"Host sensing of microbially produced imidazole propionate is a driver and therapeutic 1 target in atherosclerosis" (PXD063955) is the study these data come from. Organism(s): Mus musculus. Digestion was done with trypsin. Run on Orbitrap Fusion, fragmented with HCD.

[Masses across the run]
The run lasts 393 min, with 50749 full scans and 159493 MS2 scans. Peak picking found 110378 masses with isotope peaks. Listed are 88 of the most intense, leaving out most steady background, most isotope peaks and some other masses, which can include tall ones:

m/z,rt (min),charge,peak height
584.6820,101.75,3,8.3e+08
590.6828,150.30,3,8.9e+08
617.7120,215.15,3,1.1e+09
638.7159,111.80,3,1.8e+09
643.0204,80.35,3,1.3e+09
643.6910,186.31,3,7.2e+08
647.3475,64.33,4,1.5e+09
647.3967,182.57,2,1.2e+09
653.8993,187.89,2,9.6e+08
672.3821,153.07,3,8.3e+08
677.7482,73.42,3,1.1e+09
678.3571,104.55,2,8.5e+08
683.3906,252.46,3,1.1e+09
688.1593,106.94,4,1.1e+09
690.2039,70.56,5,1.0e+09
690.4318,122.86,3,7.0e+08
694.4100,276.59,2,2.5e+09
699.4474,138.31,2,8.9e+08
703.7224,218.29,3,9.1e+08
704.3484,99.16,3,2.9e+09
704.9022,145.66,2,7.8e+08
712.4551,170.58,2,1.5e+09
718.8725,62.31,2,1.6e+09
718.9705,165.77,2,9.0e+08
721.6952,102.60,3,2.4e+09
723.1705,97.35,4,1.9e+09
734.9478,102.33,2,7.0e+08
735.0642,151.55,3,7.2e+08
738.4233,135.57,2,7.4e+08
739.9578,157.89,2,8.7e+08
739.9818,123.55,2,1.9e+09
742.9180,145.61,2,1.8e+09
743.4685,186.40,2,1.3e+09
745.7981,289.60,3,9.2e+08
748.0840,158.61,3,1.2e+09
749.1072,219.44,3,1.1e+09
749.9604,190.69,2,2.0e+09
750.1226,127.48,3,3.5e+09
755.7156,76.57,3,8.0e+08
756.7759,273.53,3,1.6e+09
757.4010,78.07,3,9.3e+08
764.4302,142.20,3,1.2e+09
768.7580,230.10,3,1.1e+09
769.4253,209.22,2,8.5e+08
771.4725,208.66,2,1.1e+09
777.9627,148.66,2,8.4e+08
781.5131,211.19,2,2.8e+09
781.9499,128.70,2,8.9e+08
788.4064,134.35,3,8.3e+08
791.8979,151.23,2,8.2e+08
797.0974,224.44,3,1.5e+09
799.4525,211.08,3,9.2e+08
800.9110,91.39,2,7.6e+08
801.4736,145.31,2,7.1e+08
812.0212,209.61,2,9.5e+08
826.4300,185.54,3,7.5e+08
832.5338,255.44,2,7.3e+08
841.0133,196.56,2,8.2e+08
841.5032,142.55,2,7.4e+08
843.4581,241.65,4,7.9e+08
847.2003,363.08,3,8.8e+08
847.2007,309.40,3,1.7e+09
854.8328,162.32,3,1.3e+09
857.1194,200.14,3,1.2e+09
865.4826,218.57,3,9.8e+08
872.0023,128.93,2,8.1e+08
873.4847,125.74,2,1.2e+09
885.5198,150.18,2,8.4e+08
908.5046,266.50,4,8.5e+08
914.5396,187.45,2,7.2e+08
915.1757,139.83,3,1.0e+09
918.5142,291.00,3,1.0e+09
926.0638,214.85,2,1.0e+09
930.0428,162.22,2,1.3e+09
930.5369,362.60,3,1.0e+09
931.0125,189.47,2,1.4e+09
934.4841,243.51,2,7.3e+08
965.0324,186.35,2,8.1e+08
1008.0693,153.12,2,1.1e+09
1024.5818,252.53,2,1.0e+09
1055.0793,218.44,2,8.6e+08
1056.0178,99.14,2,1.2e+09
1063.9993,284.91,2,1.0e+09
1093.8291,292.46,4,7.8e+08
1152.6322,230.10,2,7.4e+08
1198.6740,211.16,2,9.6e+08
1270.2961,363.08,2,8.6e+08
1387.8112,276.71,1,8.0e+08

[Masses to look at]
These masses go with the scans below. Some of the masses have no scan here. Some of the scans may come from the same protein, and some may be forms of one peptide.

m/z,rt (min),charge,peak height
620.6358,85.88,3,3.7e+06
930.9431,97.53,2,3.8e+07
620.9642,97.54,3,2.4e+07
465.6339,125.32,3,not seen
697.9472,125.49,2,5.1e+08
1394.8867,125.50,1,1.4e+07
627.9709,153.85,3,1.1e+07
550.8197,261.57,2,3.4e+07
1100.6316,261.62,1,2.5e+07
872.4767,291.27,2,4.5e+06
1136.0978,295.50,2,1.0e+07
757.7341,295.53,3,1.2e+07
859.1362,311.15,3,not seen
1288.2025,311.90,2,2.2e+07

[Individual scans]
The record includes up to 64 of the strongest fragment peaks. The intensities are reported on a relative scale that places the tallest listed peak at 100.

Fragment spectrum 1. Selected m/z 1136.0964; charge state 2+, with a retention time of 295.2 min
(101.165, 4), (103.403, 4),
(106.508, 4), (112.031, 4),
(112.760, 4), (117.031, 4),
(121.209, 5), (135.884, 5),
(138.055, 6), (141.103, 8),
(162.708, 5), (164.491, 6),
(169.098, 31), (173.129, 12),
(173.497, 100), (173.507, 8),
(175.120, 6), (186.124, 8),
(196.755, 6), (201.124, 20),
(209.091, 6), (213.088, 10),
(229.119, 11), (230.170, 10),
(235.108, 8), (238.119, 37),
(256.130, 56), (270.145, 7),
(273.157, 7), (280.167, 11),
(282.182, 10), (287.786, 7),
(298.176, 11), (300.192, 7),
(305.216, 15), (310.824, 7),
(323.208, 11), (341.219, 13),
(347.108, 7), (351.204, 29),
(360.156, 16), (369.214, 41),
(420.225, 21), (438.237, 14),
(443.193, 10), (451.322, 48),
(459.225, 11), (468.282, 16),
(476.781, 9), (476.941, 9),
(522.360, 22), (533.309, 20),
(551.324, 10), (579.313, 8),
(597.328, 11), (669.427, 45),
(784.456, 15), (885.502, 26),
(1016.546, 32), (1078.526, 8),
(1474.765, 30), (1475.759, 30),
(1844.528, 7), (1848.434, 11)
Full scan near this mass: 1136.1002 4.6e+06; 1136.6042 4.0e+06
Candidate sequences:
1. SLPASLVEPDFVMTDFAK[TMTpro], 99%
Protein: Ubiquitin-like modifier-activating enzyme 1 (Uba1, Q02053)
Peak annotations:
ion	m/z
a2	173.129
b2	201.124
int PAS-H2O	238.119
int PAS	256.130
b3-H2O	280.167
int LPA	282.182
b3	298.176
int SLV	300.192
tag ion	305.216
a4	341.219
b4-H2O	351.204
int PDF	360.156
b4	369.214
b5-H2O	438.237
y1	451.322
int PDFV	459.225
int PASLV	468.282
y2	522.360
b6-H2O	551.324
int PASLVE	597.328
y3	669.427
y4	784.456
y5	885.502
y6	1016.546
y10	1474.765
y10 isotope	1475.759

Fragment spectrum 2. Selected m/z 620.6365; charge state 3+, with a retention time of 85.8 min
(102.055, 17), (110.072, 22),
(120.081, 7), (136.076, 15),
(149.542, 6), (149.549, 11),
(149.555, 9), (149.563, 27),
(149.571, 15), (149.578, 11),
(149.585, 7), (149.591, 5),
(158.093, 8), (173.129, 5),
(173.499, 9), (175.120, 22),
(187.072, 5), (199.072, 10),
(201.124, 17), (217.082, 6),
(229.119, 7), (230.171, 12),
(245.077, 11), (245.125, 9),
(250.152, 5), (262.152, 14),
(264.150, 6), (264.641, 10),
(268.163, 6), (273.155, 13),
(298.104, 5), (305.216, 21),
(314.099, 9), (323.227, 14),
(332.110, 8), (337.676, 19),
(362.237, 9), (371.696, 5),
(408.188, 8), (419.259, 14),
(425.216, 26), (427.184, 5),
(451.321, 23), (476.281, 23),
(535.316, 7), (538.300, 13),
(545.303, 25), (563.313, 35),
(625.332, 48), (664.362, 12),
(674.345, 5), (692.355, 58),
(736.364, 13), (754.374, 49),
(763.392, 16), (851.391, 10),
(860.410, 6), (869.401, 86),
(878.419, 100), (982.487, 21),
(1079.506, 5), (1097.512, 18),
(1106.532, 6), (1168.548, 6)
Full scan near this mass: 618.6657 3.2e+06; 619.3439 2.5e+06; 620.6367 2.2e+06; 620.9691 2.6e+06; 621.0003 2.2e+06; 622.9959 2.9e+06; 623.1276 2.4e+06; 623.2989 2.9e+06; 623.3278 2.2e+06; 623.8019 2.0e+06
Candidate sequences:
1. [TMTpro]-NGSEADIDESLYSR, 99%
Protein: Ubiquitin-like modifier-activating enzyme 1 (Uba1, Q02053)
Peak annotations:
ion	m/z
imm(E)	102.055
imm(Y)	136.076
y1-NH3	158.093
int SL-CO	173.129
y1	175.120
int AD	187.072
int SE-H2O	199.072
int SL	201.124
int SE	217.082
int DI	229.119
int DE	245.077
y2-NH3	245.125
y2	262.152
tag ion	305.216
int DES-H2O	314.099
int DES	332.110
y3-NH3	408.188
b1	419.259
y3	425.216
b2	476.281
a3	535.316
y4	538.300
b3-H2O	545.303
b3	563.313
y5	625.332
a4	664.362
b4-H2O	674.345
b4	692.355
y6-H2O	736.364
y6	754.374
b5	763.392
y7-H2O	851.391
b6-H2O	860.410
y7	869.401
b6	878.419
y8	982.487
y9-H2O	1079.506
y9	1097.512
b8	1106.532
y10	1168.548

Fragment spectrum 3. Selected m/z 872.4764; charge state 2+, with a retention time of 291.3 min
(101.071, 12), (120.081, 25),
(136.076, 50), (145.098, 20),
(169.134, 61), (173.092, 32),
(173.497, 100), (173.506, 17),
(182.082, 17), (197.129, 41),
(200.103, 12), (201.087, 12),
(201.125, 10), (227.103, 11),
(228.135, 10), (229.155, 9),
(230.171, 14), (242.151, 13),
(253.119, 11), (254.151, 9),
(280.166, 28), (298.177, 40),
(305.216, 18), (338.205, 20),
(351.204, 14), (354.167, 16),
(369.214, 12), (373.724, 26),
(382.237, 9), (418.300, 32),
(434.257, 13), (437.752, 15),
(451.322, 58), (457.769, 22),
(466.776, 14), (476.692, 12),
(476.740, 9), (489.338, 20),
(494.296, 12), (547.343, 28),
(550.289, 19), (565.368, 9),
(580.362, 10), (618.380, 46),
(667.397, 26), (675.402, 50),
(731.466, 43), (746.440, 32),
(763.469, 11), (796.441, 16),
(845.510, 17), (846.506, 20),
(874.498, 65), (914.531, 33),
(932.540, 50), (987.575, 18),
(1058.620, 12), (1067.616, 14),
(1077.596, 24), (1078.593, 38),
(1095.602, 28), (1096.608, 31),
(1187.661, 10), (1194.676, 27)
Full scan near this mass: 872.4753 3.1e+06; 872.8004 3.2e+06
Candidate sequences:
1. [TMTpro]-LAELNSYVPVTAY, 99%
Protein: Ubiquitin-like modifier-activating enzyme 1 (Uba1, Q02053)
Peak annotations:
ion	m/z
imm(Y)	136.076
y1	182.082
y2	253.119
int PVT-H2O	280.166
int PVT	298.177
tag ion	305.216
y3	354.167
int PVTA	369.214
b1	418.300
b2	489.338
y5	550.289
b3	618.380
b4	731.466
b5	845.510
b6-H2O	914.531
b6	932.540
a7	1067.616
b7-H2O	1077.596
b7	1095.602
b7 isotope	1096.608
b8	1194.676

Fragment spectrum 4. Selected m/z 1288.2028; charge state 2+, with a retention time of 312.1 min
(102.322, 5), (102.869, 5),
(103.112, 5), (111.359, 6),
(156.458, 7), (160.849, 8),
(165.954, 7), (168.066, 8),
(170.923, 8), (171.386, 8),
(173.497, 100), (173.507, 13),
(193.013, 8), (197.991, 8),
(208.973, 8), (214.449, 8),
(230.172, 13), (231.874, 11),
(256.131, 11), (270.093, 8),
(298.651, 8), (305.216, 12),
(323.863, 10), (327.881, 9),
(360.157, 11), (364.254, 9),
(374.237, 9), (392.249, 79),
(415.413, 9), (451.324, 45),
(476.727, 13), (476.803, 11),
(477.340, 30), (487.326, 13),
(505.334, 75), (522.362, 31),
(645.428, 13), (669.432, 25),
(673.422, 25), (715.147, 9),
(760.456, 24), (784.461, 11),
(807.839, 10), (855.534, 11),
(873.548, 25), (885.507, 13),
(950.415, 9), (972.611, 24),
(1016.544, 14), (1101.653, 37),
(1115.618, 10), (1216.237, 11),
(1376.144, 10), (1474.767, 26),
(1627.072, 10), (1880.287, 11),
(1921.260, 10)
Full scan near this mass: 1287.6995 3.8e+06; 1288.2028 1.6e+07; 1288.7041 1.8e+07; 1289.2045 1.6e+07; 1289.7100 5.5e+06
Against scan 1, the neutral mass is about 304.21 Da heavier. Recurring here: scan 1's y1, y2, y3, y4, y5, y6 and y10. Moved by the same mass: scan 1's b2 to 505.334, b4 to 673.422.
Candidate sequences:
1. [TMTpro]-SLPASLVEPDFVMTDFAK[TMTpro], 99%
Protein: Ubiquitin-like modifier-activating enzyme 1 (Uba1, Q02053)
Peak annotations:
ion	m/z
int PAS	256.131
tag ion	305.216
int PDF	360.157
a1	364.254
b1	392.249
y1	451.324
a2	477.340
b2-H2O	487.326
b2	505.334
y2	522.362
a4	645.428
y3	669.432
b4	673.422
b5	760.456
y4	784.461
b6-H2O	855.534
b6	873.548
y5	885.507
b7	972.611
y6	1016.544
b8	1101.653
y7	1115.618
y10	1474.767

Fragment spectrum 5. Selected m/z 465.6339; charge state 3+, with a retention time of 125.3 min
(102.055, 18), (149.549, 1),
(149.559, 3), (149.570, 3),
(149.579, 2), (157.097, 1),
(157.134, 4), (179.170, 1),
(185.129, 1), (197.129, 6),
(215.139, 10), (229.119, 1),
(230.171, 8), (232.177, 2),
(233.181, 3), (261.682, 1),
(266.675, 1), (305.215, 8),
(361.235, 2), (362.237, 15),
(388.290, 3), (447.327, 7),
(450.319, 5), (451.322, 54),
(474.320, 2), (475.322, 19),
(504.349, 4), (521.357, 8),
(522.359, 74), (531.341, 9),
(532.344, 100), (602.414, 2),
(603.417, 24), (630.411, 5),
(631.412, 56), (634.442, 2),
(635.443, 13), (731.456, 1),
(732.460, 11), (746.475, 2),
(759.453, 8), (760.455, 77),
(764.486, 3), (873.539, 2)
Candidate sequences:
1. [TMTpro]-GLGVEIAK[TMTpro], 99%
Protein: Ubiquitin-like modifier-activating enzyme 1 (Uba1, Q02053) (or a close relative)
Peak annotations:
ion	m/z
imm(E)	102.055
int GV	157.097
int IA-CO	157.134
int IA	185.129
int VE	229.119
y2++	261.682
tag ion	305.215
b1	362.237
a2	447.327
y1	451.322
b2	475.322
a3	504.349
y2	522.359
b3	532.344
a4	603.417
b4	631.412
y3	635.443
a5	732.460
y4-H2O	746.475
b5	760.455
y4	764.486
b6	873.539

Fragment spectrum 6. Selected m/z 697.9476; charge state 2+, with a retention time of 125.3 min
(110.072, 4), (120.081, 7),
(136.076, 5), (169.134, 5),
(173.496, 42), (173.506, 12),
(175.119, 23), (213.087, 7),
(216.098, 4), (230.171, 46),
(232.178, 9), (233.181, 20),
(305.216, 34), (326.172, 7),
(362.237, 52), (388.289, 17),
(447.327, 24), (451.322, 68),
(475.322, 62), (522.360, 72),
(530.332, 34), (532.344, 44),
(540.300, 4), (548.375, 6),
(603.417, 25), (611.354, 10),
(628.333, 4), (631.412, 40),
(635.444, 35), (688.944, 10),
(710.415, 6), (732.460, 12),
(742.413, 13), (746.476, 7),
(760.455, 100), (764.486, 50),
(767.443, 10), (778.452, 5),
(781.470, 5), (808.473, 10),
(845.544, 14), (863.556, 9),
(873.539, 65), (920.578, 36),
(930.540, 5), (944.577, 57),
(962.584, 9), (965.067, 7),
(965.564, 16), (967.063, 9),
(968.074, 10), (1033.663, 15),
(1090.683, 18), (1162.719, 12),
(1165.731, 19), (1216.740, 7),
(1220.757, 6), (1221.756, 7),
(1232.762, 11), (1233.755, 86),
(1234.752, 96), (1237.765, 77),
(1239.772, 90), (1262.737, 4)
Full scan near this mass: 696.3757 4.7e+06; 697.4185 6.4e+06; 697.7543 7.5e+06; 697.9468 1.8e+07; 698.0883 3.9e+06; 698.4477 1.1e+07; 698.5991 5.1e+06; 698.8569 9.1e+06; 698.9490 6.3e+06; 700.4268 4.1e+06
Same neutral mass as scan 5, at another charge and at about the same time. Shared peaks include that scan's b3, b4, b5, b6, y1, y2, y3 and y4.
Candidate sequences:
1. [TMTpro]-GLGVEIAK[TMTpro], 99%
Protein: Ubiquitin-like modifier-activating enzyme 1 (Uba1, Q02053) (or a close relative)
Peak annotations:
ion	m/z
tag ion	305.216
b1	362.237
a2	447.327
y1	451.322
b2	475.322
y2	522.360
b3	532.344
a4	603.417
b4	631.412
y3	635.444
precursor-H2O++	688.944
a5	732.460
y4-H2O	746.476
b5	760.455
y4	764.486
y5-H2O	845.544
y5	863.556
b6	873.539
y6	920.578
b7	944.577
y7	1033.663

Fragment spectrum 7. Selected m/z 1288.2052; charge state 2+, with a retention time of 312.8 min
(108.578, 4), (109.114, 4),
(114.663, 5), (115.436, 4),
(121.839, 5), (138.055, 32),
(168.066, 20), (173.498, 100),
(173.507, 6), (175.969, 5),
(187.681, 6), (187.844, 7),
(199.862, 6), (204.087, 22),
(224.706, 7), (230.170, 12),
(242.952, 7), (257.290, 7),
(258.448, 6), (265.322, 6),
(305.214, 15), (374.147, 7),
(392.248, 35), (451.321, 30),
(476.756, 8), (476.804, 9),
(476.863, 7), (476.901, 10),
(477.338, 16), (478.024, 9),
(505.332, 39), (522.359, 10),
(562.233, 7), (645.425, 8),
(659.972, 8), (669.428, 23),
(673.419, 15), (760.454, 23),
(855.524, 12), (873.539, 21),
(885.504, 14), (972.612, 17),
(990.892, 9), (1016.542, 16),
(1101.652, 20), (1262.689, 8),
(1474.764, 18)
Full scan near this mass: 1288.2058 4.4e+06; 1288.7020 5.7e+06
The same precursor as scan 4. Shared peaks include that scan's b7, b8, y1, y2, y3, y5, y6 and y10.
Candidate sequences:
1. [TMTpro]-SLPASLVEPDFVMTDFAK[TMTpro], 99%
Protein: Ubiquitin-like modifier-activating enzyme 1 (Uba1, Q02053)
Peak annotations:
ion	m/z
tag ion	305.214
b1	392.248
y1	451.321
a2	477.338
b2	505.332
y2	522.359
a4	645.425
y3	669.428
b4	673.419
b5	760.454
b6-H2O	855.524
b6	873.539
y5	885.504
b7	972.612
y6	1016.542
b8	1101.652
y8	1262.689
y10	1474.764

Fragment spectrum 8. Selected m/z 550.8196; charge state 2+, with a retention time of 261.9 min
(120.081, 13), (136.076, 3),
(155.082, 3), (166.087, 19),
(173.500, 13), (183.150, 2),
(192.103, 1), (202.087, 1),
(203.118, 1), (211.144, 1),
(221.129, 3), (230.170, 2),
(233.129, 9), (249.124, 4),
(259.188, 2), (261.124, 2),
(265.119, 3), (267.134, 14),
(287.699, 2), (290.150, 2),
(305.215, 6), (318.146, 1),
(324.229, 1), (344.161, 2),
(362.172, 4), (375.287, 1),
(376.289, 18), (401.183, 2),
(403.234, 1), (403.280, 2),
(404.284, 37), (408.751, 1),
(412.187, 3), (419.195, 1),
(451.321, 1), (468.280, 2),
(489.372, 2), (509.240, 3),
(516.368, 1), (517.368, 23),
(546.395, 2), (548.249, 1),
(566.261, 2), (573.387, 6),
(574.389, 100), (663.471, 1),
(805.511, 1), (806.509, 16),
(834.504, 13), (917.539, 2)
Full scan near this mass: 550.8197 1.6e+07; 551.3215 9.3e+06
Candidate sequences:
1. [TMTpro]-VLGPYTF, 95%
Protein: Ubiquitin-like modifier-activating enzyme 1 (Uba1, Q02053) (or a close relative)
Peak annotations:
ion	m/z
imm(F)	120.081
imm(Y)	136.076
int GP	155.082
y1	166.087
int PY-CO	233.129
y2-H2O	249.124
int PY	261.124
int YT	265.119
y2	267.134
tag ion	305.215
int GPY	318.146
int PYT-H2O	344.161
int PYT	362.172
a1	376.289
b1	404.284
y3-H2O	412.187
int GPYT	419.195
a2	489.372
y4-H2O	509.240
b2	517.368
a3	546.395
y5-H2O	566.261
b3	574.389
a5	806.509
b5	834.504
b6-H2O	917.539

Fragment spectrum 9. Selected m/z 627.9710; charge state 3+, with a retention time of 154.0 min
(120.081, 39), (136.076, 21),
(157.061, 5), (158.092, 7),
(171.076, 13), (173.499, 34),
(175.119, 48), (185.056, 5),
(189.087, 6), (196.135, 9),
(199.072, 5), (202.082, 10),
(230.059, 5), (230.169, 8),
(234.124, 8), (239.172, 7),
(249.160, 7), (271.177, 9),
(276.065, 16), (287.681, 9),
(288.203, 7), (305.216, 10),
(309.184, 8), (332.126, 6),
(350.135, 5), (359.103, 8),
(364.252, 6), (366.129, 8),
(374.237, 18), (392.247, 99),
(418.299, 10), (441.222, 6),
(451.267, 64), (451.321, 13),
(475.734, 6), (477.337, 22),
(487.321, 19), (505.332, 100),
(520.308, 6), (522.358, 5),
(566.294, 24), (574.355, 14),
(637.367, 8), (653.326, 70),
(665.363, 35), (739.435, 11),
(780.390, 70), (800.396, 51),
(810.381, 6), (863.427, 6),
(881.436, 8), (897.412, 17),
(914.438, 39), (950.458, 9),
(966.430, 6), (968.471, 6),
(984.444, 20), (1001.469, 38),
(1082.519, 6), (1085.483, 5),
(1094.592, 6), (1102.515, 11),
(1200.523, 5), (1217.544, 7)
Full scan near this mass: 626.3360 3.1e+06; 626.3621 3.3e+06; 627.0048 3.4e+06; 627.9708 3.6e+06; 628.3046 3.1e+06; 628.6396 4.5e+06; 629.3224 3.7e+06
Candidate sequences:
1. [TMTpro]-SIC[Carbamidomethyl]DTSNFSDYIR, 99%
Protein: Ubiquitin-like modifier-activating enzyme 1 (Uba1, Q02053)
Peak annotations:
ion	m/z
imm(F)	120.081
imm(Y)	136.076
y1-NH3	158.092
int TS-H2O	171.076
y1	175.119
int TS	189.087
int SN	202.082
y2-NH3	271.177
int C[Carbamidomethyl]D	276.065
y2	288.203
tag ion	305.216
int FSD-H2O	332.126
int FSD	350.135
a1	364.252
int SDY	366.129
b1	392.247
y3	451.267
a2	477.337
b2-H2O	487.321
b2	505.332
y4	566.294
a3	637.367
y5	653.326
b3	665.363
b4	780.390
y6	800.396
b5-H2O	863.427
b5	881.436
y7-NH3	897.412
y7	914.438
b6-H2O	950.458
b6	968.471
y8-NH3	984.444
y8	1001.469
b7	1082.519
y9-NH3	1085.483
y9	1102.515
y10-NH3	1200.523
y10	1217.544

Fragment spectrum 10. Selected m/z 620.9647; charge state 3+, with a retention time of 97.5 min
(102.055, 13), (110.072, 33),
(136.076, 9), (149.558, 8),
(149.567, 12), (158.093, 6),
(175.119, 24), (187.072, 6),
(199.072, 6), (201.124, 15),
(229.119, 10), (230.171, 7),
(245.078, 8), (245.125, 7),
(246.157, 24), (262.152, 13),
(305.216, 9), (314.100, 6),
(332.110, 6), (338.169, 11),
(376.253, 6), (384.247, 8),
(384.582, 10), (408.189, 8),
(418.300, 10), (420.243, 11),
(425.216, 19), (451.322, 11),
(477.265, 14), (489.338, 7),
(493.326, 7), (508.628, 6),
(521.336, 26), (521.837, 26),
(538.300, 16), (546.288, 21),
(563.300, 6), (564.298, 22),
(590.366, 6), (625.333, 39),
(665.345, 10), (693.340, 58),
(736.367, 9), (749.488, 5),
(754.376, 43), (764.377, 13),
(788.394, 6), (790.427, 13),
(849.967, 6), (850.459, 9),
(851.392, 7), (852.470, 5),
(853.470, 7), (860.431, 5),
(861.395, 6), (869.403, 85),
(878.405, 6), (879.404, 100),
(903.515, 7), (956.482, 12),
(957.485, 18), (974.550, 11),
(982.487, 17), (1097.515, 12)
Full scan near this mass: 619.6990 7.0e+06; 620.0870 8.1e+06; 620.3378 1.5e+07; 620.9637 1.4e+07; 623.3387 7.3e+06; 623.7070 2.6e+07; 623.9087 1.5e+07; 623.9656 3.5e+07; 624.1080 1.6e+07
Compared with scan 2, this peptide measures about 0.98 Da heavier. Shared peaks include that scan's y2, y3, y4, y5, y6, y7, y8 and y9. Shifted by that mass: scan 2's b1 to 420.243, b2 to 477.265, b3 to 564.298, b4 to 693.340, b5 to 764.377.
Candidate sequences:
1. [TMTpro]-N[Deamidated]GSEADIDESLYSR, 99%
Protein: Ubiquitin-like modifier-activating enzyme 1 (Uba1, Q02053)
Peak annotations:
ion	m/z
imm(E)	102.055
imm(Y)	136.076
y1-NH3	158.093
y1	175.119
int AD	187.072
int SL	201.124
int DI	229.119
int DE	245.078
y2-NH3	245.125
y2	262.152
tag ion	305.216
int DES-H2O	314.100
int DES	332.110
y3-NH3	408.189
b1	420.243
y3	425.216
b2	477.265
y4	538.300
b3-H2O	546.288
b3	564.298
y5	625.333
a4	665.345
b4	693.340
y6-H2O	736.367
y6	754.376
b5	764.377
y7-H2O	851.392
b6-H2O	861.395
y7	869.403
b6	879.404
y8	982.487
y9	1097.515

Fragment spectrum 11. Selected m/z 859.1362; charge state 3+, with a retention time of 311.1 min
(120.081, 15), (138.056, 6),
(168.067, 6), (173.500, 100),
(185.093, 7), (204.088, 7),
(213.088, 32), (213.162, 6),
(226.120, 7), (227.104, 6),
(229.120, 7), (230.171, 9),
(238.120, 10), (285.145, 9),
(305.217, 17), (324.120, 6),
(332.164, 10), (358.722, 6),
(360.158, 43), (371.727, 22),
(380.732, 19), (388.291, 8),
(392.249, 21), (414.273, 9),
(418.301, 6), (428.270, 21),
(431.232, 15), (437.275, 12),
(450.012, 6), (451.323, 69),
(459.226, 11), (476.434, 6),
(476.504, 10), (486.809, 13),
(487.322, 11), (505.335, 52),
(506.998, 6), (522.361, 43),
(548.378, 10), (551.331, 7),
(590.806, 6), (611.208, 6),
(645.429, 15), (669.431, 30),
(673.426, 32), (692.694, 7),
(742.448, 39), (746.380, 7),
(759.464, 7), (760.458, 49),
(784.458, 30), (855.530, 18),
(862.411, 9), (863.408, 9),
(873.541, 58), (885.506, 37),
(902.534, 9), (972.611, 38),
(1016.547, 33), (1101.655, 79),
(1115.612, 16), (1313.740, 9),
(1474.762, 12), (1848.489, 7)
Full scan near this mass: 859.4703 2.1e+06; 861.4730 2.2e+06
Same neutral mass as scan 4, in a different charge state. Recurring here: that scan's y1, y2, y3, y4, y5, y6, y7 and y10.
Candidate sequences:
1. [TMTpro]-SLPASLVEPDFVMTDFAK[TMTpro], 99%
Protein: Ubiquitin-like modifier-activating enzyme 1 (Uba1, Q02053)
Peak annotations:
ion	m/z
imm(F)	120.081
int PD-CO	185.093
int PD	213.088
int LV	213.162
int EP	227.104
int VE	229.120
tag ion	305.217
int VMT	332.164
int PDF	360.158
b1	392.249
y1	451.323
int PDFV	459.226
b2-H2O	487.322
b2	505.335
y2	522.361
a4	645.429
y3	669.431
b4	673.426
b5-H2O	742.448
b5	760.458
y4	784.458
b6-H2O	855.530
b6	873.541
y5	885.506
b7	972.611
y6	1016.547
b8	1101.655
y7	1115.612
b10	1313.740
y10	1474.762

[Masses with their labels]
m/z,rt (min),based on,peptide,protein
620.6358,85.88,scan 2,[TMTpro]-NGSEADIDESLYSR,Uba1
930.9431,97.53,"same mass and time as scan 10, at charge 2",[TMTpro]-N[Deamidated]GSEADIDESLYSR,Uba1
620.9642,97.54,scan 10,[TMTpro]-N[Deamidated]GSEADIDESLYSR,Uba1
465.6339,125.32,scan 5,[TMTpro]-GLGVEIAK[TMTpro],Uba1 (or a close relative)
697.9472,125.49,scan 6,[TMTpro]-GLGVEIAK[TMTpro],Uba1 (or a close relative)
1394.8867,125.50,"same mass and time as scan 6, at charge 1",[TMTpro]-GLGVEIAK[TMTpro],Uba1 (or a close relative)
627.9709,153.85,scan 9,[TMTpro]-SIC[Carbamidomethyl]DTSNFSDYIR,Uba1
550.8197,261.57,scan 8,[TMTpro]-VLGPYTF,Uba1 (or a close relative)
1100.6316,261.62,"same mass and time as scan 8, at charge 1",[TMTpro]-VLGPYTF,Uba1 (or a close relative)
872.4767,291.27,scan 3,[TMTpro]-LAELNSYVPVTAY,Uba1
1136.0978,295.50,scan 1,SLPASLVEPDFVMTDFAK[TMTpro],Uba1
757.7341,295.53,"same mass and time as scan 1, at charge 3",SLPASLVEPDFVMTDFAK[TMTpro],Uba1
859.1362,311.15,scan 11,[TMTpro]-SLPASLVEPDFVMTDFAK[TMTpro],Uba1
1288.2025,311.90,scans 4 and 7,[TMTpro]-SLPASLVEPDFVMTDFAK[TMTpro],Uba1

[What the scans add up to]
- Scans 1, 2, 3, 4, 5, 6, 7, 8, 9, 10 and 11: 6 peptides of Ubiquitin-like modifier-activating enzyme 1 (Uba1, Q02053). These scans cover residues 44-57, 82-89, 135-147, 269-288 and 305-322 of its 1058 residues. 2 of the peptides could also come from a close relative.